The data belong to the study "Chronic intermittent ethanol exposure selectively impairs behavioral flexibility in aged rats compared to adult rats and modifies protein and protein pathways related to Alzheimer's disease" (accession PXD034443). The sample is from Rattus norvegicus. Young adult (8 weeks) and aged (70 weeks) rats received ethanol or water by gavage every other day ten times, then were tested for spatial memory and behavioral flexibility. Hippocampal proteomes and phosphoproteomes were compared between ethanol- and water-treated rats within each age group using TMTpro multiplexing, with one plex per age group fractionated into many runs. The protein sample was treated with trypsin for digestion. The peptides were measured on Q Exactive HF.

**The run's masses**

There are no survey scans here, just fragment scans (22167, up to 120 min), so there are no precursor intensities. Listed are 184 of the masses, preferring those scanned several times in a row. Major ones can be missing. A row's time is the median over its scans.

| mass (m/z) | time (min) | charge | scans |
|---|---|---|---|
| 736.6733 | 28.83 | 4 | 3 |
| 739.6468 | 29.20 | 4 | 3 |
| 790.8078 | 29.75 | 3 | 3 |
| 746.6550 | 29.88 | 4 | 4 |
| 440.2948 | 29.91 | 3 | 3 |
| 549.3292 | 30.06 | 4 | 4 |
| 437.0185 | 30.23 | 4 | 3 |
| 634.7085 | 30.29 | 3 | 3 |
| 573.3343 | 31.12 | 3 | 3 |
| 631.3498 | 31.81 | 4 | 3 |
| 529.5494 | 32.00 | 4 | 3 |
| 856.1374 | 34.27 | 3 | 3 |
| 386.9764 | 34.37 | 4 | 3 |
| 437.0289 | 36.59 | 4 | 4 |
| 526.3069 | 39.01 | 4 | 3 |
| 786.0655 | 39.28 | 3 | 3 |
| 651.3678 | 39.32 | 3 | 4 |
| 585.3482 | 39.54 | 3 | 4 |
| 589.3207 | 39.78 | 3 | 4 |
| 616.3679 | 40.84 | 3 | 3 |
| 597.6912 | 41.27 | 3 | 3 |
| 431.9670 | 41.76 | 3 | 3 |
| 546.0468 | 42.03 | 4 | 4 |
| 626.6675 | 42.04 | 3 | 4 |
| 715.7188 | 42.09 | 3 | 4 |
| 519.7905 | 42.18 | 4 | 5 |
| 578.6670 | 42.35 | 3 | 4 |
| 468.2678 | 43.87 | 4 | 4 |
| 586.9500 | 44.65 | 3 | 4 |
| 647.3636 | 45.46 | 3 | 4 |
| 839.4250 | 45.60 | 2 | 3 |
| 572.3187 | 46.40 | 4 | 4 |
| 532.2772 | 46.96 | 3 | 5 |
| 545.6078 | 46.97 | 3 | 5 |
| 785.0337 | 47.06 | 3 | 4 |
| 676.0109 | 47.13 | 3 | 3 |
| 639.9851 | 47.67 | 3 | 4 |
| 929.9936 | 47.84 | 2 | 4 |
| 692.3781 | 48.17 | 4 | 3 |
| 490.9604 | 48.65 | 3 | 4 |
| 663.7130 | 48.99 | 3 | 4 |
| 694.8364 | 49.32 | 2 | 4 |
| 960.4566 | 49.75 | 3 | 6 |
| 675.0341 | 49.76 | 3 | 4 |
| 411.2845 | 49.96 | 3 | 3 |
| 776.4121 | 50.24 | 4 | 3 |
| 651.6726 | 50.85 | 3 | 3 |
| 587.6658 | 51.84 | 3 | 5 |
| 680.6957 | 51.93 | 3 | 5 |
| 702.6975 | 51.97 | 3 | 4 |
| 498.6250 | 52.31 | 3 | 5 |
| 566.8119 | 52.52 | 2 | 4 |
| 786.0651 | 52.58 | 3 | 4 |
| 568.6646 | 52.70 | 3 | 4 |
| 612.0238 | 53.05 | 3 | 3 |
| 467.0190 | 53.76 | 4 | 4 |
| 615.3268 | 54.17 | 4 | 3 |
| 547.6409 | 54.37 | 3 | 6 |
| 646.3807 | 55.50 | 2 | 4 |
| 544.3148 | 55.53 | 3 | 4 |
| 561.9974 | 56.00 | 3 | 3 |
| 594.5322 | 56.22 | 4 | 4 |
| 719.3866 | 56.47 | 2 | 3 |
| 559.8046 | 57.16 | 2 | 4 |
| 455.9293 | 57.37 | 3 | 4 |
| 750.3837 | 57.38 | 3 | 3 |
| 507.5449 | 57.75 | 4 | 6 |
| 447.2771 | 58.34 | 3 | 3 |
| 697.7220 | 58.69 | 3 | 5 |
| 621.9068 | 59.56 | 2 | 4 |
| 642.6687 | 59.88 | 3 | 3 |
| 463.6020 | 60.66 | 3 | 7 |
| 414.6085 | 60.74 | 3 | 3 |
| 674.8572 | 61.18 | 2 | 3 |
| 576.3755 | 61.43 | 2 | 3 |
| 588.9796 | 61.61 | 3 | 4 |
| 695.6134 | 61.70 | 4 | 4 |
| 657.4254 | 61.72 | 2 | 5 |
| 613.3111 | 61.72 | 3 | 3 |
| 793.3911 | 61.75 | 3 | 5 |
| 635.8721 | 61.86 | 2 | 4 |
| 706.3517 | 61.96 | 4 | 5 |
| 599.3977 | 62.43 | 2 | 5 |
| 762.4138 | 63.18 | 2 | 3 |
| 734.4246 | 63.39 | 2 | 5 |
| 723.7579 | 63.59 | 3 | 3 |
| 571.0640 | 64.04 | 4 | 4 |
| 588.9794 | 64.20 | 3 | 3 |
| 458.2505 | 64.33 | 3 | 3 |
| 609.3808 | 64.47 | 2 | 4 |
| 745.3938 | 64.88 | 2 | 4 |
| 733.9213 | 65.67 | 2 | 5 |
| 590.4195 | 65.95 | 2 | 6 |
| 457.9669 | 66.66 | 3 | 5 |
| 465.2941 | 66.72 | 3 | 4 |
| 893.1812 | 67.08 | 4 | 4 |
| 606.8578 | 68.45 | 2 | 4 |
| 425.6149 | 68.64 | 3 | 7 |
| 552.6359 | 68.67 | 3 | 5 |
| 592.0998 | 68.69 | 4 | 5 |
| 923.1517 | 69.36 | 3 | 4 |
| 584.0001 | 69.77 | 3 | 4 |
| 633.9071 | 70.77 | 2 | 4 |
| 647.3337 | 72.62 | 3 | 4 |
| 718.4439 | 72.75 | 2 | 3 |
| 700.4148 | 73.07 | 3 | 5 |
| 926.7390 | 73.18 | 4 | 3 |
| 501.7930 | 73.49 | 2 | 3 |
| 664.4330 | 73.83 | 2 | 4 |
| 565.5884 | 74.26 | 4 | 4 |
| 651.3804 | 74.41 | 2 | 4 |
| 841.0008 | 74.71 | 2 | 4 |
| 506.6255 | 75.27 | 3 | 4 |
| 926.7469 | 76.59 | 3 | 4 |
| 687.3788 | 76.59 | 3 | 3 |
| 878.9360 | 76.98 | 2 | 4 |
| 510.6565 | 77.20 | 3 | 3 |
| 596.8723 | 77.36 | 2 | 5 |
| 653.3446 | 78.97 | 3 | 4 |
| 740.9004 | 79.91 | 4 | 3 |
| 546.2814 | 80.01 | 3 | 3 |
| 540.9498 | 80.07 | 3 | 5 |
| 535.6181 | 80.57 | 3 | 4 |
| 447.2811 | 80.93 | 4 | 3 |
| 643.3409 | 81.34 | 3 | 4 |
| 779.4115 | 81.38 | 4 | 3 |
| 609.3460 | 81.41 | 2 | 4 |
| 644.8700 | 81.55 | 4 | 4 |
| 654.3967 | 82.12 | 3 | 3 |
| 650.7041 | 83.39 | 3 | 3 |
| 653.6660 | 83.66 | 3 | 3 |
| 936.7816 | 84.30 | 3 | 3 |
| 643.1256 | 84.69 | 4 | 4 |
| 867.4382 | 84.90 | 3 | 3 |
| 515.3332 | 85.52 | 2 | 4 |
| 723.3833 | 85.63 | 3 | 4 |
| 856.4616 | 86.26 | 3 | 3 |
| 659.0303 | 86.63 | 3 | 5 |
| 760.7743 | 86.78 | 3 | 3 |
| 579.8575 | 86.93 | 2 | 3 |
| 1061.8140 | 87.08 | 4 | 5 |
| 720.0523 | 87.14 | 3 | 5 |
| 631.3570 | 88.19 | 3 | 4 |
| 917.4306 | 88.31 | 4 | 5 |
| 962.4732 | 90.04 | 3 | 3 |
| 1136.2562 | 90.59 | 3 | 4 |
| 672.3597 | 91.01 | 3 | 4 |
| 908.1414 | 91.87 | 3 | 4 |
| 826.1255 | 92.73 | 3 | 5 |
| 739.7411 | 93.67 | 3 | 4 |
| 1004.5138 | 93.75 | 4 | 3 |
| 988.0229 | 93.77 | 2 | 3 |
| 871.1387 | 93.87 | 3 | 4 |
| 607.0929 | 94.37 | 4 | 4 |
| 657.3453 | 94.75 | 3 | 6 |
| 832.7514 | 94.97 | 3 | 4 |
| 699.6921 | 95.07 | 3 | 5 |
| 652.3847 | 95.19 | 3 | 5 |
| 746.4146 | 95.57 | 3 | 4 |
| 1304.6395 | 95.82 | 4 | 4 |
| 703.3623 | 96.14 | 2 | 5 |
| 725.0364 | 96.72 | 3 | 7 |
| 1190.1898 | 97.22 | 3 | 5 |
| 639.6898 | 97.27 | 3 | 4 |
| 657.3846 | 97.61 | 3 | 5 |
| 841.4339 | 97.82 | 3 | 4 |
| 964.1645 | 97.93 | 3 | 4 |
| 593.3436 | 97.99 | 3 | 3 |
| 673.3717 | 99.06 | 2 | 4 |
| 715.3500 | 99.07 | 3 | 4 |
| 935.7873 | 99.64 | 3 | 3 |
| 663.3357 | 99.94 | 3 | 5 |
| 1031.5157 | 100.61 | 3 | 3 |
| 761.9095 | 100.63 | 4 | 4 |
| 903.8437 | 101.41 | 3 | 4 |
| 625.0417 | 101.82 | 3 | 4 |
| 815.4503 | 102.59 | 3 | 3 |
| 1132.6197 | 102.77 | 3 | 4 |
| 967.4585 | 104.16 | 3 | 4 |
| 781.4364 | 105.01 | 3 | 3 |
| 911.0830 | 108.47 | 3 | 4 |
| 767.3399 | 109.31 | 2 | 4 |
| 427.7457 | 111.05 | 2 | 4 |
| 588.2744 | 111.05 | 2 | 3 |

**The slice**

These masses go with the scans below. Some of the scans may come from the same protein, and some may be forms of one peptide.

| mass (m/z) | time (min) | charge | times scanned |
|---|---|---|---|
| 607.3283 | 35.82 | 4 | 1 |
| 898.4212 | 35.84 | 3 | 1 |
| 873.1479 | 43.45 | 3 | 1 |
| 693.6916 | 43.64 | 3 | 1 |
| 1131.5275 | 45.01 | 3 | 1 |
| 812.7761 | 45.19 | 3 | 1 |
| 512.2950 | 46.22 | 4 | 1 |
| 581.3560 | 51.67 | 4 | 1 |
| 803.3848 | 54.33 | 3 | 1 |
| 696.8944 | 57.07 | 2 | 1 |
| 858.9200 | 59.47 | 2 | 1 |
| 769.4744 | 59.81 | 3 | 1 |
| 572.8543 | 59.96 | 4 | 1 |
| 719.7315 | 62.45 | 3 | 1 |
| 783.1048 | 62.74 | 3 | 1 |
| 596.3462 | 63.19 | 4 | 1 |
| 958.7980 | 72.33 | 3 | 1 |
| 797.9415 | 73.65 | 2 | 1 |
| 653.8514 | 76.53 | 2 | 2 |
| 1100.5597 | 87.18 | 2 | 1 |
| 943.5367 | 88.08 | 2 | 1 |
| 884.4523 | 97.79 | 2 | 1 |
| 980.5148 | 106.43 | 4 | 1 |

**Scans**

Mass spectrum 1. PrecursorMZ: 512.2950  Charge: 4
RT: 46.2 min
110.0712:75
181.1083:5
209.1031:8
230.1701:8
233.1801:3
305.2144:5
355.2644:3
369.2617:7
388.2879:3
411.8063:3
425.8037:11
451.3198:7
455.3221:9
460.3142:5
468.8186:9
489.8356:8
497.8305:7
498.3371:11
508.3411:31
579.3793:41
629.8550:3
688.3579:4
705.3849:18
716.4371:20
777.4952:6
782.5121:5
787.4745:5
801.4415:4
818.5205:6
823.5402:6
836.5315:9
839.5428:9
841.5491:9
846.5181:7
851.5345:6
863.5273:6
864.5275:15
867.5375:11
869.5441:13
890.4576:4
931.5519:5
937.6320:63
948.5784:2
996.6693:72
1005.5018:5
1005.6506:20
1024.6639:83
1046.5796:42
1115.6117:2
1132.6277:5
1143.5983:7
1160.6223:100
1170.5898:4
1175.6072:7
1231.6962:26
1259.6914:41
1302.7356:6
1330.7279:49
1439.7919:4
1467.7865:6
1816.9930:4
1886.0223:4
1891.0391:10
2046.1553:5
Likeliest peptide: [+304.2071]-REDLLN[+0.9840]NVAHAGK[+304.2071] (0.95)
Matched peaks:
ion	m/z
b7	1160.6223
immonium H	110.0712
b9	1330.7279
b6	1046.5796
b8	1259.6914
y3	579.3793
y2	508.3411
a8	1231.6962
y4	716.4371
b3	705.3849
int(AH)	209.1031
y1	451.3198
b7-NH3	1143.5983
a9	1302.7356
b10	1467.7865
a7	1132.6277
b5	931.5519
precursor	2046.1553
int(AH-CO)	181.1083
tag ion	305.2144
y5	787.4745
y11-NH3	1439.7919
b3-NH3	688.3579
b4-NH3	801.4415
y8	1115.6117

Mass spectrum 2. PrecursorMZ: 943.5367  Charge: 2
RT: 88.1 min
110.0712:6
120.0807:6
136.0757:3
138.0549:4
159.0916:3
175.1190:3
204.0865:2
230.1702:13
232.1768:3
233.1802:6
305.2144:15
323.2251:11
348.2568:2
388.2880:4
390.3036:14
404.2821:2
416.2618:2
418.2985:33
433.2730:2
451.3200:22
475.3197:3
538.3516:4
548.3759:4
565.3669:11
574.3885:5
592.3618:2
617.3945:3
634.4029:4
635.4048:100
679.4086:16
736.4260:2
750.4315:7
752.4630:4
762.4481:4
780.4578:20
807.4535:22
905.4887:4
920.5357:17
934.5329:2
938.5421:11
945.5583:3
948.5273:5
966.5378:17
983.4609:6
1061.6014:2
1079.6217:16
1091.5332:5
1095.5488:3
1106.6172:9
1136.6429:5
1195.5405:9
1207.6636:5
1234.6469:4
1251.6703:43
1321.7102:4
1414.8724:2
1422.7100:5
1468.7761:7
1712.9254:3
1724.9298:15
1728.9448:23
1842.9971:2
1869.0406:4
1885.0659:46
Likeliest peptide: [+304.2071]-IFNTWLGDPSK[+304.2071] (0.99)
Matched peaks:
ion	m/z
y3	635.4048
b8	1251.6703
b1	418.2985
y5	807.4535
y1	451.3200
b4	780.4578
b5	966.5378
y6	920.5357
b3	679.4086
b6	1079.6217
tag ion	305.2144
a1	390.3036
b2	565.3669
a5	938.5421
y7	1106.6172
y10	1468.7761
y4	750.4315
immonium F	120.0807
y8	1207.6636
b7	1136.6429
b5-H2O	948.5273
y2	538.3516
b8-NH3	1234.6469
b4-H2O	762.4481
y9	1321.7102
a4	752.4630
immonium W	159.0916
y3-H2O	617.3945
precursor-H2O++	934.5329
b6-H2O	1061.6014

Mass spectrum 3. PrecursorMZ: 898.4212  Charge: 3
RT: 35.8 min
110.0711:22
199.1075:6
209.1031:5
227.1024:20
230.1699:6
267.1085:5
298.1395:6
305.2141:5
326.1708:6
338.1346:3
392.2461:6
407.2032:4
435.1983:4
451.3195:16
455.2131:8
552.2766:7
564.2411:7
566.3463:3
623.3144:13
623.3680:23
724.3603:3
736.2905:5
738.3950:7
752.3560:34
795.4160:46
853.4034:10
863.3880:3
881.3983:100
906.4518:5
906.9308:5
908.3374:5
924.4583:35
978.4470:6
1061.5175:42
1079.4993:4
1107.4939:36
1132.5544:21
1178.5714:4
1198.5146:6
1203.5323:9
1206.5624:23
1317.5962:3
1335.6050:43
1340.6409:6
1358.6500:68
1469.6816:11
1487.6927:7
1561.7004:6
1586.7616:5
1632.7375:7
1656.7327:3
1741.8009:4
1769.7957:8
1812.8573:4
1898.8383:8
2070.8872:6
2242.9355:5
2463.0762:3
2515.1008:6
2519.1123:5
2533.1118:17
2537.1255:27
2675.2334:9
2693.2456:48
Likeliest peptide: [+304.2071]-SC[+57.0215]AEEPEVEPEAHEGDGDK[+304.2071] (0.99)
Matched peaks:
ion	m/z
b5	881.3983
y10	1358.6500
precursor	2693.2456
y5	795.4160
b9	1335.6050
y7	1061.5175
b7	1107.4939
y6	924.4583
b4	752.3560
b8	1206.5624
y3	623.3680
immonium H	110.0711
y8	1132.5544
int(EP)	227.1024
y1	451.3195
b3	623.3144
y11-H2O	1469.6816
a5	853.4034
b13	1769.7957
b14	1898.8383
int(EPEV)	455.2131
y4	738.3950
b12	1632.7375
y11	1487.6927
int(PEAHE)	564.2411
b2	552.2766
b16	2070.8872
b11	1561.7004
int(PEA)	298.1395
int(EP-CO)	199.1075
int(PEV)	326.1708
y10-H2O	1340.6409
b6	978.4470
b1	392.2461
y14++	906.9308
y12	1586.7616
b18	2242.9355
int(HE)	267.1085
tag ion	305.2141
int(AH)	209.1031
y6-H2O	906.4518
y14	1812.8573
a7	1079.4993
a8	1178.5714
int(PEAH)	435.1983
a13	1741.8009
a4	724.3603
b5-H2O	863.3880
b9-H2O	1317.5962
y2	566.3463

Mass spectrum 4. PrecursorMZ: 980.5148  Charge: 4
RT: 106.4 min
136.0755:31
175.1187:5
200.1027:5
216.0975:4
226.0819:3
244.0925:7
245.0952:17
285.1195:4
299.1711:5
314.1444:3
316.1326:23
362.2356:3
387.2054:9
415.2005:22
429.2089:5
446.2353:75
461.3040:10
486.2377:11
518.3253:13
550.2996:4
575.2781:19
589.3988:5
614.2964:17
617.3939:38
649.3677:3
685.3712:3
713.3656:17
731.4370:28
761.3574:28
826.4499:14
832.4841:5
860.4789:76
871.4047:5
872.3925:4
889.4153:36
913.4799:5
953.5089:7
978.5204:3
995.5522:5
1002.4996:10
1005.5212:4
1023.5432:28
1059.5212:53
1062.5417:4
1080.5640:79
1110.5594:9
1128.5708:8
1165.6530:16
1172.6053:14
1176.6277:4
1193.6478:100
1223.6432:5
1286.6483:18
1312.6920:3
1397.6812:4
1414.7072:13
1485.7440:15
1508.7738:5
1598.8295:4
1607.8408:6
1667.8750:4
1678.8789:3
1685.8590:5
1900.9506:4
Likeliest peptide: [+304.2071]-GVGVNEYGLPM[+15.9949]AVAQVLSQSLAQNLGIQWEPSSR (0.99)
Matched peaks:
ion	m/z
b9	1193.6478
b8	1080.5640
b6	860.4789
y4	446.2353
y9	1059.5212
b4	617.3939
y7	889.4153
immonium Y	136.0755
b5	731.4370
y6	761.3574
b7	1023.5432
int(PM[+15.9949]A)	316.1326
int(GLPM[+15.9949])	415.2005
y5	575.2781
y11	1286.6483
int(PM[+15.9949]AVAQ)	614.2964
int(PM[+15.9949])	245.0952
a9	1165.6530
y13	1485.7440
y10	1172.6053
b3	518.3253
y12	1414.7072
int(PM[+15.9949]AVA)	486.2377
y8	1002.4996
b2	461.3040
int(NE)	244.0925
b13	1607.8408
int(VAQ)	299.1711
y15	1685.8590
y7-H2O	871.4047
a4	589.3988
b12	1508.7738
y4-NH3	429.2089
y1	175.1187
a6	832.4841
a7	995.5522
int(AQ)	200.1027
y7-NH3	872.3925
y12-NH3	1397.6812
b9-NH3	1176.6277
y14	1598.8295
y17	1900.9506
int(SQ)	216.0975
int(NE-H2O)	226.0819
b14	1678.8789
b1	362.2356
int(AQN)	314.1444

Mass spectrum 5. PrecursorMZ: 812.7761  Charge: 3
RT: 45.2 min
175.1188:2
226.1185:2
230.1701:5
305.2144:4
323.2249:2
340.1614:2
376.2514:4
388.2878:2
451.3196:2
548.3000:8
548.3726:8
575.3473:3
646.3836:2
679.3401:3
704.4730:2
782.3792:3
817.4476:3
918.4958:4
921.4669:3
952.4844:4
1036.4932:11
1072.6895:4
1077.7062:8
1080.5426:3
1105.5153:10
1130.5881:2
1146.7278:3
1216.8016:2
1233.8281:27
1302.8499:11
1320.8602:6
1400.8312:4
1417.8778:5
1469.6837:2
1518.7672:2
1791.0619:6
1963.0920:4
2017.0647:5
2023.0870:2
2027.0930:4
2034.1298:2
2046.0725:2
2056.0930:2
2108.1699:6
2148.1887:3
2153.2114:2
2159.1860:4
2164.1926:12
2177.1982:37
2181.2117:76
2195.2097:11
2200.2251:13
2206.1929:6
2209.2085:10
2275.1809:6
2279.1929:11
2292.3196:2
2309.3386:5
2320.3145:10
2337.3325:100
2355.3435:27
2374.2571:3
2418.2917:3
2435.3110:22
Likeliest peptide: [+304.2071]-AGDMLEDS[+79.9663]PK[+304.2071]RPK[+304.2071] (0.99)
Matched peaks:
ion	m/z
y5	1233.8281
y6-H3PO4	1302.8499
b7	1036.4932
b8-H3PO4	1105.5153
y2	548.3726
b3	548.3000
y7-H3PO4	1417.8778
tag ion	305.2144
y12-H3PO4	1963.0920
b1	376.2514
y6	1400.8312
b6	921.4669
b4	679.3401
y1	451.3196
y3	704.4730
y5-NH3	1216.8016

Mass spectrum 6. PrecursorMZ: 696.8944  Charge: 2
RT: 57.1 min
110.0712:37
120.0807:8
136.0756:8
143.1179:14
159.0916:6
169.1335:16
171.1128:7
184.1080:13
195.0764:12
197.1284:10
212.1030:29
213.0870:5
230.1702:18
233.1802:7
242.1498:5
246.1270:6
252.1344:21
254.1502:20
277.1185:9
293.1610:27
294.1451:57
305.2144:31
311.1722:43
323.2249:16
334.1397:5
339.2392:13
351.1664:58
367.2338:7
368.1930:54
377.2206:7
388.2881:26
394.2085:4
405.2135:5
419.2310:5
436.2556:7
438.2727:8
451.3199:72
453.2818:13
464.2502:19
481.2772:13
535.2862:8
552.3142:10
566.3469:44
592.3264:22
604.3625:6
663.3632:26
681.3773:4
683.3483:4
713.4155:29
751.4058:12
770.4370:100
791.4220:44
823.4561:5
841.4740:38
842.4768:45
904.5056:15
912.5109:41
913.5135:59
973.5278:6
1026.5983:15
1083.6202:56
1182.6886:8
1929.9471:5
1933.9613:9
Likeliest peptide: NPVGIAAGFDK[+304.2071] (0.99)
Matched peaks:
ion	m/z
y4	770.4370
y1	451.3199
b4-NH3	351.1664
b3-NH3	294.1451
b4	368.1930
y2	566.3469
b3	311.1722
y6	912.5109
y5	841.4740
tag ion	305.2144
y3	713.4155
b2	212.1030
b3-H2O	293.1610
int(PVG)	254.1502
b5-NH3	464.2502
int(PV-CO)	169.1335
int(GI-CO)	143.1179
a2	184.1080
a5	453.2818
b5	481.2772
b2-NH3	195.0764
b6	552.3142
int(PV)	197.1284
int(PVGIA)	438.2727
b6-NH3	535.2862
immonium F	120.0807
int(GI)	171.1128
int(PVGI)	367.2338
int(GIA)	242.1498
y5-H2O	823.4561

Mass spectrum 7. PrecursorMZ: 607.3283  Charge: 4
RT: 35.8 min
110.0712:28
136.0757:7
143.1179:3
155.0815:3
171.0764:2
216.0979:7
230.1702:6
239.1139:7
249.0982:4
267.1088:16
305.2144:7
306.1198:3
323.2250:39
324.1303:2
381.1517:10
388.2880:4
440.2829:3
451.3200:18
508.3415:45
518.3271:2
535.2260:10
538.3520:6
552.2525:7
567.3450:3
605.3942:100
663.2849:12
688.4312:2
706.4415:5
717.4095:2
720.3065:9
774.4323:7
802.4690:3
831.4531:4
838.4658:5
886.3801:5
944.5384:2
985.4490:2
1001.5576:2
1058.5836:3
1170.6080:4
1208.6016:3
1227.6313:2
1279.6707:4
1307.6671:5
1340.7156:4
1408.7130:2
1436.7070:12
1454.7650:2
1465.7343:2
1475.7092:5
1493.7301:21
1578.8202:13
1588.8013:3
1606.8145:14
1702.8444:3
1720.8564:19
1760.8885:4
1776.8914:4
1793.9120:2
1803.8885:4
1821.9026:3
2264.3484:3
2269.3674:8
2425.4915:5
Likeliest peptide: [+304.2071]-HEGGPGQGPSVEGLNTPGK[+304.2071] (0.99)
Matched peaks:
ion	m/z
y3	605.3942
y2	508.3415
immonium H	110.0712
b13	1493.7301
b15	1720.8564
y1	451.3200
b14	1606.8145
a14	1578.8202
b12	1436.7070
int(NT)	216.0979
tag ion	305.2144
y4	706.4415
b13-H2O	1475.7092
b11	1307.6671
b16-H2O	1803.8885
a11	1279.6707
b10	1208.6016
y5-H2O	802.4690
b15-H2O	1702.8444
b14-H2O	1588.8013
int(GP)	155.0815
b16	1821.9026
a13	1465.7343
a12	1408.7130
a16	1793.9120
y4-H2O	688.4312

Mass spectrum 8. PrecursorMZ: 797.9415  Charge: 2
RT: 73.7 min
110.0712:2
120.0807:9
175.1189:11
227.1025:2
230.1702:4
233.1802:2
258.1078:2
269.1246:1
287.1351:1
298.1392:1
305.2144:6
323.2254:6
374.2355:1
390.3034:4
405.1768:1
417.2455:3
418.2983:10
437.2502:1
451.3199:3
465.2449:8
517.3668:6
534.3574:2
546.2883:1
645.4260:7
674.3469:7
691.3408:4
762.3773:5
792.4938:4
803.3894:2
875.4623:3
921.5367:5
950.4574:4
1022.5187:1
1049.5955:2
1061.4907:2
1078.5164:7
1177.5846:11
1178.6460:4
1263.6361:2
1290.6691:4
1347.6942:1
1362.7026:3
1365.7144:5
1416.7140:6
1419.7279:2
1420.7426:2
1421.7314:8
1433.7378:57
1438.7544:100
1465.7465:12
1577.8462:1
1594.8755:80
Likeliest peptide: [+304.2071]-LVQFEQEIER (0.99)
Matched peaks:
ion	m/z
precursor	1594.8755
y9	1177.5846
y1	175.1189
b1	418.2983
immonium F	120.0807
y5	674.3469
b3	645.4260
y8	1078.5164
b2	517.3668
tag ion	305.2144
b5	921.5367
y7	950.4574
a1	390.3034
b4	792.4938
b7	1178.6460
y3	417.2455
y6	803.3894
b6	1049.5955
y8-NH3	1061.4907
int(QFE)	405.1768
y4	546.2883
y2-NH3	287.1351

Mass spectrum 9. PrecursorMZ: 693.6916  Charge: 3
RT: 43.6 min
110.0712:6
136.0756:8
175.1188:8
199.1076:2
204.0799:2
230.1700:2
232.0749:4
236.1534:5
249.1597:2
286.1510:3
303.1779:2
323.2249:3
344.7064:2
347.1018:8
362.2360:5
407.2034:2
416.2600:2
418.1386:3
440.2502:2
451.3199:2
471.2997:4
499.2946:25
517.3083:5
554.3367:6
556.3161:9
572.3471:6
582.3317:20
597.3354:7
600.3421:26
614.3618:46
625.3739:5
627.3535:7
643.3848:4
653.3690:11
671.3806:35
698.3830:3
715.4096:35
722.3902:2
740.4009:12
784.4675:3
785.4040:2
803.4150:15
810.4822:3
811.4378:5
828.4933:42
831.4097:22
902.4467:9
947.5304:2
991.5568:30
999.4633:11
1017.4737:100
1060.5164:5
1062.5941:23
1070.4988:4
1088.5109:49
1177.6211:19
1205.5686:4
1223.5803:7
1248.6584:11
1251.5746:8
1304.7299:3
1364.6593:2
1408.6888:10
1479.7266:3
Likeliest peptide: [+304.2071]-GHTAC[+57.0215]ADAYLTPTIQR (0.99)
Matched peaks:
ion	m/z
b7	1017.4737
b8	1088.5109
y5	614.3618
y7	828.4933
y6	715.4096
b4	671.3806
y8	991.5568
b3	600.3421
b2	499.2946
y9	1062.5941
b5	831.4097
b3-H2O	582.3317
y10	1177.6211
a5	803.4150
y11	1248.6584
b4-H2O	653.3690
b7-H2O	999.4633
y12	1408.6888
b6	902.4467
immonium Y	136.0756
y1	175.1188
b9	1251.5746
int(C[+57.0215]AD)	347.1018
y5-NH3	597.3354
a9	1223.5803
immonium H	110.0712
a3	572.3471
b1	362.2360
a8	1060.5164
y4	517.3083
int(AC[+57.0215])	232.0749
b8-H2O	1070.4988
a2	471.2997
a4	643.3848
int(AC[+57.0215]AD)	418.1386
y13	1479.7266
y2-NH3	286.1510
y7-H2O	810.4822
y6-NH3	698.3830
y2	303.1779
b5-H2O++	407.2034
y3	416.2600
int(TP)	199.1076
int(AC[+57.0215]-CO)	204.0799
int(PTIQ)	440.2502
b10	1364.6593

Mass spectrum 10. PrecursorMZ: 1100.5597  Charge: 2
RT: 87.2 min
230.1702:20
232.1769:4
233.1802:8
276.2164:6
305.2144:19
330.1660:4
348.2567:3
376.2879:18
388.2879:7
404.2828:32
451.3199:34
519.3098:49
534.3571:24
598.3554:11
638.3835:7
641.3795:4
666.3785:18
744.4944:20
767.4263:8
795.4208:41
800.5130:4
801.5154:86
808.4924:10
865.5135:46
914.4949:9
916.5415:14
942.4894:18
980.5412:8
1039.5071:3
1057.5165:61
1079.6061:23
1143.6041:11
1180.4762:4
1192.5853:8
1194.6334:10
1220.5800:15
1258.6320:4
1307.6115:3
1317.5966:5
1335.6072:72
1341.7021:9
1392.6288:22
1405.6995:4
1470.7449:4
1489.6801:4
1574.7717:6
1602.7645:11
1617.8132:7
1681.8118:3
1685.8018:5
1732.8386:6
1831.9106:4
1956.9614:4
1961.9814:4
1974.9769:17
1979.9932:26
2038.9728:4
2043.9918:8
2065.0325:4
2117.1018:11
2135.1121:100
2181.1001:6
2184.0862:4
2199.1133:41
Likeliest peptide: [+304.2071]-VDFEFDYDGPLM[+15.9949]K[+304.2071] (0.99)
Matched peaks:
ion	m/z
y5-CH4SO	801.5154
b8	1335.6072
b6	1057.5165
b2	519.3098
y5	865.5135
b4	795.4208
y1	451.3199
b1	404.2828
y2-CH4SO	534.3571
y7-CH4SO	1079.6061
b9	1392.6288
y4-CH4SO	744.4944
tag ion	305.2144
b3	666.3785
a1	376.2879
b5	942.4894
b7	1220.5800
y6-CH4SO	916.5415
y7	1143.6041
y2	598.3554
b11	1602.7645
y4	808.4924
y8-CH4SO	1194.6334
y9-CH4SO	1341.7021
a5	914.4949
a7	1192.5853
a4	767.4263
y6	980.5412
y11-CH4SO	1617.8132
a3	638.3835
a11	1574.7717
y12-CH4SO	1732.8386
b12-CH4SO	1685.8018
b8-H2O	1317.5966
y8	1258.6320
y9	1405.6995
y10-CH4SO	1470.7449
b10	1489.6801
y11	1681.8118
b6-H2O	1039.5071
a8	1307.6115

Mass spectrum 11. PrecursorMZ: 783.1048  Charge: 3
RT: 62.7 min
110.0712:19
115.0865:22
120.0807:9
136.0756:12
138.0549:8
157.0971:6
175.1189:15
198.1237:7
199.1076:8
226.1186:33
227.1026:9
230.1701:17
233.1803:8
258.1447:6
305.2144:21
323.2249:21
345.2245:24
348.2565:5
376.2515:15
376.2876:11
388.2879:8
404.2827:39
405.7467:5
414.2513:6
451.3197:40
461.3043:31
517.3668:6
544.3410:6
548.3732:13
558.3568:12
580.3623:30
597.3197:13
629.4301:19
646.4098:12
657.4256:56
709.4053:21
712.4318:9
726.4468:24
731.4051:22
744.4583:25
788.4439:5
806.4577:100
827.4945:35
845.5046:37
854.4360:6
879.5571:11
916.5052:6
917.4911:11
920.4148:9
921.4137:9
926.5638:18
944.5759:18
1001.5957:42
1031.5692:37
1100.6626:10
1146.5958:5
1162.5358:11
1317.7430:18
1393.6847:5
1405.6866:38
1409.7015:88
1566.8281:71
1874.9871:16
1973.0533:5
Likeliest peptide: [+304.2071]-VGPVSTVGVTDPQPEEK[+304.2071] (0.99)
Matched peaks:
ion	m/z
y4	806.4577
b4	657.4256
b8	1001.5957
y1	451.3197
b1	404.2827
b6	845.5046
y6	1031.5692
b6-H2O	827.4945
int(PQ)	226.1186
b2	461.3043
y2	580.3623
b5	744.4583
b5-H2O	726.4468
y3	709.4053
tag ion	305.2144
a4	629.4301
b7	944.5759
b7-H2O	926.5638
y14+++	597.3197
b3	558.3568
a1	376.2876
y5-NH3	917.4911
b9	1100.6626
int(PE)	227.1026
int(PE-CO)	199.1076
int(PQ-CO)	198.1237
y5-H2O	916.5052
int(TVG)	258.1447
int(VG)	157.0971
y4-H2O	788.4439
y7	1146.5958

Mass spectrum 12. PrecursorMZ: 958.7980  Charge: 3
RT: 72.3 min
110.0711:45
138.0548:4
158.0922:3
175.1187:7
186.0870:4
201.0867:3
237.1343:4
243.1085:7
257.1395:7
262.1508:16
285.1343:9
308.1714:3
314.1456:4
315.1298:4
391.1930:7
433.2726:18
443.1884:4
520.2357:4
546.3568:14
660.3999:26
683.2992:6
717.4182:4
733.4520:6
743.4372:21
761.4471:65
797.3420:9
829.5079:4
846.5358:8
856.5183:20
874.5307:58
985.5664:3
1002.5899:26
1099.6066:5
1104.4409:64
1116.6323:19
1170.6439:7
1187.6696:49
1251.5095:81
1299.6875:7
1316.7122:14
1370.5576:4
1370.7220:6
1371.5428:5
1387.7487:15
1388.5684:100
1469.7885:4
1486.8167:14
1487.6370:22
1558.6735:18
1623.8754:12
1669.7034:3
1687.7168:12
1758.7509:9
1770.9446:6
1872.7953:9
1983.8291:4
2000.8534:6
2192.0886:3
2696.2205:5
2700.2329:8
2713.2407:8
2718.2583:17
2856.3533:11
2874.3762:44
Likeliest peptide: [+304.2071]-QLNTIQNAEAVHFFC[+57.0215]NYEESR (0.99)
Matched peaks:
ion	m/z
y10	1388.5684
y9	1251.5095
b4	761.4471
y8	1104.4409
b5	874.5307
b8	1187.6696
immonium H	110.0711
precursor	2874.3762
b6	1002.5899
b3	660.3999
y11	1487.6370
b4-H2O	743.4372
b5-H2O	856.5183
b7	1116.6323
b1	433.2726
y12	1558.6735
y2	262.1508
b10	1387.7487
b9	1316.7122
b2	546.3568
b11	1486.8167
y13	1687.7168
b12	1623.8754
y15	1872.7953
y6	797.3420
int(HF)	285.1343
y14	1758.7509
a5	846.5358
int(HF-CO)	257.1395
y3	391.1930
int(QN)	243.1085
y1	175.1187
b9-NH3	1299.6875
b8-NH3	1170.6439
y16	2000.8534
y5	683.2992
b10-NH3	1370.7220
b13	1770.9446
a4	733.4520
y10-NH3	1371.5428
b7-NH3	1099.6066
int(NAE)	315.1298
b11-NH3	1469.7885
y16-NH3	1983.8291
y4	520.2357
int(QNA)	314.1456
y10-H2O	1370.5576
int(QNAE)	443.1884
int(NA)	186.0870
int(VH)	237.1343
y1-NH3	158.0922
b16	2192.0886
y13-H2O	1669.7034
int(AE)	201.0867
b6-NH3	985.5664
int(AVH)	308.1714

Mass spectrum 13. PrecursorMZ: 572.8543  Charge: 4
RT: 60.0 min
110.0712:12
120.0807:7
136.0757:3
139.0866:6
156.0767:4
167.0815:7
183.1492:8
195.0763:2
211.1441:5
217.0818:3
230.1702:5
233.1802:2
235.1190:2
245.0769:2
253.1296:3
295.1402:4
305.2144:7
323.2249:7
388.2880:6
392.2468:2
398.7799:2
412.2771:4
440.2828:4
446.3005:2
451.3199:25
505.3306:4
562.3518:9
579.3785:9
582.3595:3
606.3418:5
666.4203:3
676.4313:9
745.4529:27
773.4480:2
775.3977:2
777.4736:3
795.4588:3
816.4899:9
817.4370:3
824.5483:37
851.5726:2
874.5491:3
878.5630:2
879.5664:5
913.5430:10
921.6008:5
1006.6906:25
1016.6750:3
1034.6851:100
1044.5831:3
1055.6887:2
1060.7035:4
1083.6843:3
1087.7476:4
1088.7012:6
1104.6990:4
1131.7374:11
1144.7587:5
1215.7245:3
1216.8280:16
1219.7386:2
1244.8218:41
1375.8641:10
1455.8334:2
Likeliest peptide: [+304.2071]-SK[+304.2071]PIPIMPAS[-18.0106]PQK[+304.2071] (0.90)
Matched peaks:
ion	m/z
b4	1034.6851
b6	1244.8218
b2	824.5483
y4	745.4529
a4	1006.6906
y1	451.3199
a6	1216.8280
b5	1131.7374
y6	913.5430
b7	1375.8641
y3	676.4313
y2-NH3	562.3518
y5	816.4899
y2	579.3785
int(PI-CO)	183.1492
tag ion	305.2144
int(S[-18.0106]P)	167.0815
int(S[-18.0106]P-CO)	139.0866
int(PI)	211.1441
b3	921.6008
int(S[-18.0106]PQ)	295.1402
y7	1044.5831
b4-H2O	1016.6750
b1	392.2468

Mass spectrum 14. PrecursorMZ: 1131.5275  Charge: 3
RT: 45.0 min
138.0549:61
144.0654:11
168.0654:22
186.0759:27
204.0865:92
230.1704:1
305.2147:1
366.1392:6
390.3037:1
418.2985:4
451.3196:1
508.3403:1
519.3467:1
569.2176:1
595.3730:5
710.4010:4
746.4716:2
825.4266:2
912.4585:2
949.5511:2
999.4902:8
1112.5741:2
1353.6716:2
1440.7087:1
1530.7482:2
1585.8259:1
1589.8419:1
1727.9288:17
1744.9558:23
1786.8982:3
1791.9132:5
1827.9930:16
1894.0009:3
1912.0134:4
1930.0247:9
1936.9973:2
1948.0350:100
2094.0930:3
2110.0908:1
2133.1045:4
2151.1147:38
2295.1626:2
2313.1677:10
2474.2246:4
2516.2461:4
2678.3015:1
Likeliest peptide: [+304.2071]-ITN[+1647.6132]ISSDDSGK[+304.2071] (0.90)
Matched peaks:
ion	m/z
Y1	1948.0350
HexNAc oxonium	204.0865
HexNAc fragment oxonium	138.0549
Y2	2151.1147
HexNAc-H2O oxonium	186.0759
Y0	1744.9558
HexNAc-2H2O oxonium	168.0654
HexNAc fragment oxonium	144.0654
Y3	2313.1677
y7	999.4902
HexHexNAc oxonium	366.1392
y3	595.3730
b1	418.2985
y4	710.4010
Y1+Fuc	2094.0930
y8	1112.5741
y6	912.4585
b4	746.4716
y5	825.4266
y2	508.3403
y1	451.3196
tag ion	305.2147
b2	519.3467
a1	390.3037

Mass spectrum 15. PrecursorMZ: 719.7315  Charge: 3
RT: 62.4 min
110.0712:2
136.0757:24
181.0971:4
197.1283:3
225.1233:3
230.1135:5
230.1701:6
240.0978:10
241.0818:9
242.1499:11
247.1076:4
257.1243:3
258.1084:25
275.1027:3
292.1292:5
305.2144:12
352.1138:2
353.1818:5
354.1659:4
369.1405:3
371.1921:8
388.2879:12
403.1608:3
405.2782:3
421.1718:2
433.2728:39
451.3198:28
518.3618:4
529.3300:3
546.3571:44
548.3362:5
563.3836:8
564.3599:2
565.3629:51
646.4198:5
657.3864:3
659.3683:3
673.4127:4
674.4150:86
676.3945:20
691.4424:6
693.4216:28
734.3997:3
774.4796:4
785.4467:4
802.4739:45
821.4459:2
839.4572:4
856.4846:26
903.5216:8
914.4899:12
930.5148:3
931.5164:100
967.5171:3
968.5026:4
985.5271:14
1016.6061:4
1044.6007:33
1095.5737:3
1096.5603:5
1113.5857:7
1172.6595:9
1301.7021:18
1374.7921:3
Likeliest peptide: [+304.2071]-QLQQELQEYQNK[+304.2071] (0.99)
Matched peaks:
ion	m/z
b5	931.5164
b3	674.4150
y2	565.3629
b4	802.4739
b2	546.3571
b1	433.2728
b6	1044.6007
y1	451.3198
y3	693.4216
y4	856.4846
int(QE)	258.1084
immonium Y	136.0757
y3-NH3	676.3945
b8	1301.7021
y5	985.5271
tag ion	305.2144
b5-NH3	914.4899
int(LQ)	242.1499
int(QE-H2O)	240.0978
b7	1172.6595
a5	903.5216
int(QEL)	371.1921
y6	1113.5857
y2-NH3	548.3362
int(QE-CO)	230.1135
y6-NH3	1096.5603
int(YQ)	292.1292
a3	646.4198
int(QEL-H2O)	353.1818
a6	1016.6061
b4-NH3	785.4467
y5-NH3	968.5026
a4	774.4796
a2	518.3618
y4-NH3	839.4572
y5-H2O	967.5171
y6-H2O	1095.5737
a1	405.2782
b2-NH3	529.3300
int(QEY-H2O)	403.1608
int(QQ)	257.1243
b3-NH3	657.3864
int(QEY)	421.1718

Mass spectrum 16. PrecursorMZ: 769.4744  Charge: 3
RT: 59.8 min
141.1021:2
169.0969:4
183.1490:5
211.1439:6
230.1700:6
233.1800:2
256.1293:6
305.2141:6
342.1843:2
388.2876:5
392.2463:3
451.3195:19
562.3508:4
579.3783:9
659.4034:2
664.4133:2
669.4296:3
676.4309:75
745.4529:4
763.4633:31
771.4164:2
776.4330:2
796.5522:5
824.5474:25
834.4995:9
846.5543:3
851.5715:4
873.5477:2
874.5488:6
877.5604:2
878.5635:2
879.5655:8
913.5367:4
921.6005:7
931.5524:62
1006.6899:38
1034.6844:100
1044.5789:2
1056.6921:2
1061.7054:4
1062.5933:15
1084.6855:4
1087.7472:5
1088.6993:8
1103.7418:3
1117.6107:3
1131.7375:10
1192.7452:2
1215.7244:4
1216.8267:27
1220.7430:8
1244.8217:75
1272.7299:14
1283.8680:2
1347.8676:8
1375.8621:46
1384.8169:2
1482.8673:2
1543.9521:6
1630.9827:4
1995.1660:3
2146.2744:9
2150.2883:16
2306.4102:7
Compared with scan 13, this peptide measures about 18.01 Da heavier. The peaks in common include scan 13's b3, b4, b5, b6, b7, y1, y2 and y3. Moved by the same mass: scan 13's y4 to 763.4633, y5 to 834.4995, y6 to 931.5524, y7 to 1062.5933.
Likeliest peptide: [+304.2071]-SK[+304.2071]PIPIMPASPQK[+304.2071] (0.99)
Matched peaks:
ion	m/z
b4	1034.6844
b6	1244.8217
y3	676.4309
y6	931.5524
b7	1375.8621
a4	1006.6899
y4	763.4633
a6	1216.8267
b2	824.5474
y1	451.3195
y7	1062.5933
y9	1272.7299
b5	1131.7375
y5	834.4995
y2	579.3783
a7	1347.8676
precursor	2306.4102
b3	921.6005
int(PAS)	256.1293
b9	1543.9521
tag ion	305.2141
int(PI)	211.1439
a2	796.5522
int(PI-CO)	183.1490
int(PA)	169.0969
y6-H2O	913.5367
y4-H2O	745.4529
b10	1630.9827
y2-NH3	562.3508
b1	392.2463
a5	1103.7418
int(PA-CO)	141.1021
y3-NH3	659.4034
y11	1482.8673
int(PIM)	342.1843
y7-H2O	1044.5789

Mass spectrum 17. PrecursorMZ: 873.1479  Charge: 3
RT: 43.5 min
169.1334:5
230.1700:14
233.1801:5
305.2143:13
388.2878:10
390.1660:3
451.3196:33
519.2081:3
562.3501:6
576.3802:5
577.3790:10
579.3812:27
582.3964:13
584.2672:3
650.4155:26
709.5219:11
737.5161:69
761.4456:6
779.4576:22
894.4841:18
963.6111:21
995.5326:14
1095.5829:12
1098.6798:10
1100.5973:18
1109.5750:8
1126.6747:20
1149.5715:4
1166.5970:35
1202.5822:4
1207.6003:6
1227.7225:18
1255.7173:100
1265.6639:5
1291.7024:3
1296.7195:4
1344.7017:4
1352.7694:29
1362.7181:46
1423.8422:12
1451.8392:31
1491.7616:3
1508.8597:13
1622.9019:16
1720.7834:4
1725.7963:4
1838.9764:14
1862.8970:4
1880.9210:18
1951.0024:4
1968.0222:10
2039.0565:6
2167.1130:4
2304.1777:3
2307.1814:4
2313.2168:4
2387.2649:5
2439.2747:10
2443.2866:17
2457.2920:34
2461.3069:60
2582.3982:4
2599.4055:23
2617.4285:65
Likeliest peptide: [+304.2071]-K[+304.2071]PEYEPVGNTDEAQK[+304.2071] (0.99)
Matched peaks:
ion	m/z
b5	1255.7173
b1	737.5161
precursor	2617.4285
y10	1362.7181
y8	1166.5970
y1	451.3196
b7	1451.8392
b6	1352.7694
y2	579.3812
y3	650.4155
y4	779.4576
b3	963.6111
b4	1126.6747
y5	894.4841
y14	1880.9210
a5	1227.7225
b9	1622.9019
y6	995.5326
b11	1838.9764
tag ion	305.2143
b8	1508.8597
a7	1423.8422
a1	709.5219
b12	1968.0222
a4	1098.6798
y7	1109.5750
b13	2039.0565
y4-H2O	761.4456
y2-NH3	562.3501
y9	1265.6639
y8-NH3	1149.5715
y14-H2O	1862.8970
y10-H2O	1344.7017
b14	2167.1130
b12-NH3	1951.0024
int(PVGNTD)	584.2672
int(PEYE)	519.2081
int(PEY)	390.1660
y11	1491.7616

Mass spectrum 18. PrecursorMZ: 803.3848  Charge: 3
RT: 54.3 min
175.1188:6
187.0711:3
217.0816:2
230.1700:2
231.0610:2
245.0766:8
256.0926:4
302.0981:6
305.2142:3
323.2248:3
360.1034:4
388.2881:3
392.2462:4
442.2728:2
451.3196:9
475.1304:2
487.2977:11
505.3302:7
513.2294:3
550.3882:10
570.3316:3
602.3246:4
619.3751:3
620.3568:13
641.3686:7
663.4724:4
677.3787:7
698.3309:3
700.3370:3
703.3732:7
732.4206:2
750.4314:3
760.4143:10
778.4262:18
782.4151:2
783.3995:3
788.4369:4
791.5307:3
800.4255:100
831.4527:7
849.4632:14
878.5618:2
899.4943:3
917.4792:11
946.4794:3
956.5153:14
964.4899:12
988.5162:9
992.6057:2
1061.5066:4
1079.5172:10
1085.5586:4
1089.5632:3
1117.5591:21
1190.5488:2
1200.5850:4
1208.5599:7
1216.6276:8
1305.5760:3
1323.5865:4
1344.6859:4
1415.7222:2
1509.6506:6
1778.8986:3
Likeliest peptide: [+304.2071]-SIDGTADDEDEGVPTDQAIR (0.99)
Matched peaks:
ion	m/z
y7	800.4255
b5	778.4262
y9	956.5153
b6	849.4632
b3	620.3568
b7	964.4899
y4	487.2977
b5-H2O	760.4143
b8	1079.5172
int(DE)	245.0766
y6	703.3732
b4	677.3787
b6-H2O	831.4527
b2	505.3302
b9	1208.5599
int(ADD)	302.0981
y1	175.1188
b12	1509.6506
b10	1323.5865
y5	602.3246
y11	1200.5850
int(DDE)	360.1034
b1	392.2462
y10	1085.5586
b8-H2O	1061.5066
a5	750.4314
y7-NH3	783.3995
tag ion	305.2142
y8	899.4943
b7-H2O	946.4794
b10-H2O	1305.5760
int(AD)	187.0711
int(PTDQA)	513.2294
int(DDED)	475.1304
int(TD)	217.0816
int(DD)	231.0610
b9-H2O	1190.5488
y7-H2O	782.4151

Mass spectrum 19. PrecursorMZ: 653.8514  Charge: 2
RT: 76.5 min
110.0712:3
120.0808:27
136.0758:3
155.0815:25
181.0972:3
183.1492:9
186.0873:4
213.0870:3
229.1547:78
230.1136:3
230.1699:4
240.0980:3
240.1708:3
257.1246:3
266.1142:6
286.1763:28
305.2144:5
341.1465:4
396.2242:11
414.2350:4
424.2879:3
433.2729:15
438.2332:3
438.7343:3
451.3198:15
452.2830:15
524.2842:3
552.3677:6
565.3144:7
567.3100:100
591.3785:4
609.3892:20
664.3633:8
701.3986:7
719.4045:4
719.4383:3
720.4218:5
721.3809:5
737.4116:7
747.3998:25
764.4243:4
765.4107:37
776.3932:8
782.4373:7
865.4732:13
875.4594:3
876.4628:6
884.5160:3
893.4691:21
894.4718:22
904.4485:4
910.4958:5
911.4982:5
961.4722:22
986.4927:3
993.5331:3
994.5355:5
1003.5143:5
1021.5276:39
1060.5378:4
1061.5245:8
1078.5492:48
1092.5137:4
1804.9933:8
Likeliest peptide: [+304.2071]-FDPTQQGPI (0.99)
Matched peaks:
ion	m/z
b2	567.3100
y2	229.1547
b7	1078.5492
b6	1021.5276
b4	765.4107
y3	286.1763
immonium F	120.0808
b4-H2O	747.3998
int(GP)	155.0815
b5 isotope	894.4718
b5	893.4691
b1	452.2830
a5	865.4732
y4-H2O	396.2242
b3	664.3633
b7-NH3	1061.5245
a4	737.4116
b6-H2O	1003.5143
tag ion	305.2144
y4	414.2350
b7-H2O	1060.5378
int(QG)	186.0873
int(DP)	213.0870
a6	993.5331
int(QQ)	257.1246
b5-H2O	875.4594
int(TQ)	230.1136
a1	424.2879

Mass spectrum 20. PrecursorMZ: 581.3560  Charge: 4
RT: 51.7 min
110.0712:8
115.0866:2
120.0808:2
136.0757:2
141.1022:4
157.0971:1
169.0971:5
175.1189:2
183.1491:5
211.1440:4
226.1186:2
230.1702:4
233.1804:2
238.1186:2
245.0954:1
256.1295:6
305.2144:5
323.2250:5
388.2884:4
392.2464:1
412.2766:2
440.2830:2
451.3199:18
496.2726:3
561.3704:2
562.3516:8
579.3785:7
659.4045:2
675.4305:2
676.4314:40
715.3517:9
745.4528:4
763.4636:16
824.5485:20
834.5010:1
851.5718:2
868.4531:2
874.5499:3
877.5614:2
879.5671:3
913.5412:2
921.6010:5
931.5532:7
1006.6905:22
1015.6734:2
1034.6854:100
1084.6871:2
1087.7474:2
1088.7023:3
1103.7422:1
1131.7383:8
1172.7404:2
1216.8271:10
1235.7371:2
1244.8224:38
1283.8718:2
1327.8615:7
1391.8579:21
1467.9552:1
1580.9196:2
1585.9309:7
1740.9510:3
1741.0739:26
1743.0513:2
Compared with scan 16, this peptide measures about 15.99 Da heavier. Recurring here: scan 16's b5, b6, y1, y2, y3, y4, y5 and y6. Moved by the same mass: scan 16's b7 to 1391.8579.
Likeliest peptide: [+304.2071]-SK[+304.2071]PIPIM[+15.9949]PASPQK[+304.2071] (0.99)
Matched peaks:
ion	m/z
b4	1034.6854
y3	676.4314
b6	1244.8224
a4	1006.6905
b7	1391.8579
b2	824.5485
y1	451.3199
y4	763.4636
a6	1216.8271
b5	1131.7383
y2-NH3	562.3516
y6	931.5532
y2	579.3785
b7-CH4SO	1327.8615
int(PAS)	256.1295
int(PA)	169.0971
b3	921.6010
tag ion	305.2144
int(PI-CO)	183.1491
int(PA-CO)	141.1022
y4-H2O	745.4528
int(PI)	211.1440
int(PQ)	226.1186
y6-H2O	913.5412
y3-NH3	659.4045
int(PAS-H2O)	238.1186
y2-H2O	561.3704
y5	834.5010
a5	1103.7422
int(M[+15.9949]P)	245.0954
b1	392.2464

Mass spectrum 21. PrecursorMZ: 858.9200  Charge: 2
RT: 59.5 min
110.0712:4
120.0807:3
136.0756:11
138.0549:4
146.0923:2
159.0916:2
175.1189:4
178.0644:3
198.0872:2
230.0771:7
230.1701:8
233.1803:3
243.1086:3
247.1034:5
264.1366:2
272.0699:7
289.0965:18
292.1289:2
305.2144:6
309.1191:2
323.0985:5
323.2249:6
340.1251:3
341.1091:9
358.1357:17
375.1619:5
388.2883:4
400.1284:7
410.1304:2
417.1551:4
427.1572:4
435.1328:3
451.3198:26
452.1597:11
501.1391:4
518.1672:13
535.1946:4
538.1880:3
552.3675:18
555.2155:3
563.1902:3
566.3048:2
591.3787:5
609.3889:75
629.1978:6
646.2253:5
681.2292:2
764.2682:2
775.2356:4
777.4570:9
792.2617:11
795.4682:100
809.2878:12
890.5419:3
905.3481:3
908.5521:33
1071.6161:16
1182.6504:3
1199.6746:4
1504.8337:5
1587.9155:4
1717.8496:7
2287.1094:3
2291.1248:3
Likeliest peptide: DNQC[+57.0215]QYIWGTK[+304.2071] (0.99)
Matched peaks:
ion	m/z
y4	795.4682
y3	609.3889
y5	908.5521
y1	451.3198
y2	552.3675
int(QC[+57.0215])	289.0965
b3	358.1357
y6	1071.6161
b4	518.1672
b6	809.2878
immonium Y	136.0756
int(C[+57.0215]QY)	452.1597
b6-NH3	792.2617
b3-NH3	341.1091
y4-H2O	777.4570
b2	230.0771
tag ion	305.2144
b5-NH3	629.1978
b5	646.2253
y3-H2O	591.3787
b4-NH3	501.1391
y7	1199.6746
int(QC[+57.0215]Q)	417.1551
b3-H2O	340.1251
int(NQ)	243.1086
y5-H2O	890.5419
b7-NH3	905.3481
y7-NH3	1182.6504
int(QY)	292.1289
immonium W	159.0916
int(QY-CO)	264.1366

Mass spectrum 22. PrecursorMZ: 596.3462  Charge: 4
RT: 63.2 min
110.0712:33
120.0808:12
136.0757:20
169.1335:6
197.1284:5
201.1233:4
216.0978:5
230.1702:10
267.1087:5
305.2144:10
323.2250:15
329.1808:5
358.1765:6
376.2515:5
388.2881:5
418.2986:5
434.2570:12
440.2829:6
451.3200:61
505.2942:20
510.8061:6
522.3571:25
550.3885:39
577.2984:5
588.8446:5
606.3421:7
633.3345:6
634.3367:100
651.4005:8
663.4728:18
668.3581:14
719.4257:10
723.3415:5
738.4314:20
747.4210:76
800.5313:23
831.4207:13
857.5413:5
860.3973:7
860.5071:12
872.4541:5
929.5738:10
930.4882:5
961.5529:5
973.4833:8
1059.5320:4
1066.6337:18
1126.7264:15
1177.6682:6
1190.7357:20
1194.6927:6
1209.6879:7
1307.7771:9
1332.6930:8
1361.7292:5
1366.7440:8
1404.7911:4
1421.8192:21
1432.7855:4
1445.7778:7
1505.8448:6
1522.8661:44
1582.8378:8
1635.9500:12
Likeliest peptide: [+304.2071]-EAELLTNLQHEHIVK[+304.2071] (0.99)
Matched peaks:
ion	m/z
b3	634.3367
b4	747.4210
y1	451.3200
y10	1522.8661
y2	550.3885
immonium H	110.0712
y4	800.5313
y9	1421.8192
b2	505.2942
y6	1066.6337
y3	663.4728
b1	434.2570
y11	1635.9500
b5	860.5071
y5	929.5738
a4	719.4257
tag ion	305.2144
y8	1307.7771
b11	1582.8378
a3	606.3421
y10-NH3	1505.8448
y7	1194.6927
y7-NH3	1177.6682
int(TN)	216.0978
int(LTN)	329.1808
int(HE)	267.1087
y7-H2O++	588.8446
b6	961.5529
y9-NH3	1404.7911

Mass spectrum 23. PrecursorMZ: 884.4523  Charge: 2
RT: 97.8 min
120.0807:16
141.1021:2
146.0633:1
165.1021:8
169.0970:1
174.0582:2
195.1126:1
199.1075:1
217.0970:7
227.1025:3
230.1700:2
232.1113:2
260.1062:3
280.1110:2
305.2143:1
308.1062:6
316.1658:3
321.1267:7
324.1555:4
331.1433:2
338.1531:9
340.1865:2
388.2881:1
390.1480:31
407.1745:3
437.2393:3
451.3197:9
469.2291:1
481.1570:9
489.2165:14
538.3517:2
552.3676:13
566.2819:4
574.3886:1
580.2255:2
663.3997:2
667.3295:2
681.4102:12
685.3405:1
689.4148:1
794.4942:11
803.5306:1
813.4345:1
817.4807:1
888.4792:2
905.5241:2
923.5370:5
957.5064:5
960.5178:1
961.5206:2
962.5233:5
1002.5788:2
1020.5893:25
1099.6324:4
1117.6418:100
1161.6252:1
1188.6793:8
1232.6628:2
Likeliest peptide: [+42.0106]-MFC[+57.0215]VAPPELETK[+304.2071] (0.99)
Matched peaks:
ion	m/z
y7	1117.6418
y6	1020.5893
immonium F	120.0807
y2	552.3676
y3	681.4102
y4	794.4942
b3	481.1570
y1	451.3197
y8	1188.6793
b2	321.1267
int(FC[+57.0215])	308.1062
y5	923.5370
y7-H2O	1099.6324
int(PPELE)	566.2819
int(PPE)	324.1555
int(PE)	227.1025
int(FC[+57.0215]V)	407.1745
int(PPEL)	437.2393
int(C[+57.0215]V)	260.1062
int(C[+57.0215]VA)	331.1433
b4	580.2255
int(C[+57.0215]V-CO)	232.1113
int(AP-CO)	141.1021
y6-H2O	1002.5788
b1	174.0582
y5-H2O	905.5241
int(PEL)	340.1865
y3-H2O	663.3997
int(FC[+57.0215]-CO)	280.1110
int(PPELET)	667.3295
tag ion	305.2143
int(AP)	169.0970
int(PE-CO)	199.1075
int(PP)	195.1126
a1	146.0633
int(PELE)	469.2291

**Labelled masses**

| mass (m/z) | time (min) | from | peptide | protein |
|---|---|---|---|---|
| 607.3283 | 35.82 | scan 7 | [+304.2071]-HEGGPGQGPSVEGLNTPGK[+304.2071] | Arfgap3 |
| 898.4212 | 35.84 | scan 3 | [+304.2071]-SC[+57.0215]AEEPEVEPEAHEGDGDK[+304.2071] | Hdgf |
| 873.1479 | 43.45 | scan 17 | [+304.2071]-K[+304.2071]PEYEPVGNTDEAQK[+304.2071] | Arfgap3 |
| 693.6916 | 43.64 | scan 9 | [+304.2071]-GHTAC[+57.0215]ADAYLTPTIQR | Oplah |
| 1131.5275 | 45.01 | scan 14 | [+304.2071]-ITN[+1647.6132]ISSDDSGK[+304.2071] | Ntrk2 |
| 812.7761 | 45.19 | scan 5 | [+304.2071]-AGDMLEDS[+79.9663]PK[+304.2071]RPK[+304.2071] | Hdgf |
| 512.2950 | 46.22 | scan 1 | [+304.2071]-REDLLN[+0.9840]NVAHAGK[+304.2071] | Abat |
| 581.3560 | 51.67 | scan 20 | [+304.2071]-SK[+304.2071]PIPIM[+15.9949]PASPQK[+304.2071] | Dnm1l |
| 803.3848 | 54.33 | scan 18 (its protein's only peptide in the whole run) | [+304.2071]-SIDGTADDEDEGVPTDQAIR | Pds5b (rests on one peptide) |
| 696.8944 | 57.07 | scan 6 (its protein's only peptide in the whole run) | NPVGIAAGFDK[+304.2071] | Dhodh (rests on one peptide) |
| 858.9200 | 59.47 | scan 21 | DNQC[+57.0215]QYIWGTK[+304.2071] | A disintegrin and metallopeptidase domain 23 (Predicted) (A6IPG7) |
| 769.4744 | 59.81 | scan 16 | [+304.2071]-SK[+304.2071]PIPIMPASPQK[+304.2071] | Dnm1l |
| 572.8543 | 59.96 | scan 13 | [+304.2071]-SK[+304.2071]PIPIMPAS[-18.0106]PQK[+304.2071] | Dnm1l |
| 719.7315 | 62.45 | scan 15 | [+304.2071]-QLQQELQEYQNK[+304.2071] | Itsn2 |
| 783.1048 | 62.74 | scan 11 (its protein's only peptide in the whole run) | [+304.2071]-VGPVSTVGVTDPQPEEK[+304.2071] | Tnxb (rests on one peptide) |
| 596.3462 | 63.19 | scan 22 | [+304.2071]-EAELLTNLQHEHIVK[+304.2071] | Ntrk2 (or a close relative) |
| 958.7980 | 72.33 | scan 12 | [+304.2071]-QLNTIQNAEAVHFFC[+57.0215]NYEESR | Abat |
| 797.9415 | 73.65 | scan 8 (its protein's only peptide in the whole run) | [+304.2071]-LVQFEQEIER | Gas2l1 (rests on one peptide) |
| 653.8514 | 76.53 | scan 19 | [+304.2071]-FDPTQQGPI | A disintegrin and metallopeptidase domain 23 (Predicted) (A6IPG7) |
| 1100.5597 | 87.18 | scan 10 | [+304.2071]-VDFEFDYDGPLM[+15.9949]K[+304.2071] | Abat |
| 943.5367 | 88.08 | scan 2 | [+304.2071]-IFNTWLGDPSK[+304.2071] | Abat |
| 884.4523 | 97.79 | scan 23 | [+42.0106]-MFC[+57.0215]VAPPELETK[+304.2071] | Prpsap2 |
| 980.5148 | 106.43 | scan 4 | [+304.2071]-GVGVNEYGLPM[+15.9949]AVAQVLSQSLAQNLGIQWEPSSR | A disintegrin and metallopeptidase domain 23 (Predicted) (A6IPG7) |

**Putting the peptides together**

- Scans 1, 2, 10 and 12: 4 peptides of 4-aminobutyrate aminotransferase, mitochondrial (Abat, P50554). These scans cover residues 35-47, 61-81, 378-388 and 401-413 of its 500 residues.
- Scans 3 and 5: 2 peptides of Hepatoma-derived growth factor (Hdgf, Q8VHK7). These scans cover residues 107-125 and 158-170 of its 237 residues.
- Scans 4, 19 and 21: 3 peptides of A disintegrin and metallopeptidase domain 23 (Predicted) (Adam23_predicted, A6IPG7). These scans cover residues 226-259, 421-431 and 637-645 of its 645 residues.
- Scans 7 and 17: 2 peptides of ADP-ribosylation factor GTPase-activating protein 3 (Arfgap3, Q4KLN7). These scans cover residues 187-205 and 414-428 of its 525 residues.
- Scans 14 and 22: 2 peptides of BDNF/NT-3 growth factors receptor (Ntrk2, Q63604). These scans cover residues 252-262 and 587-601 of its 821 residues. 1 of the peptides could also come from a close relative.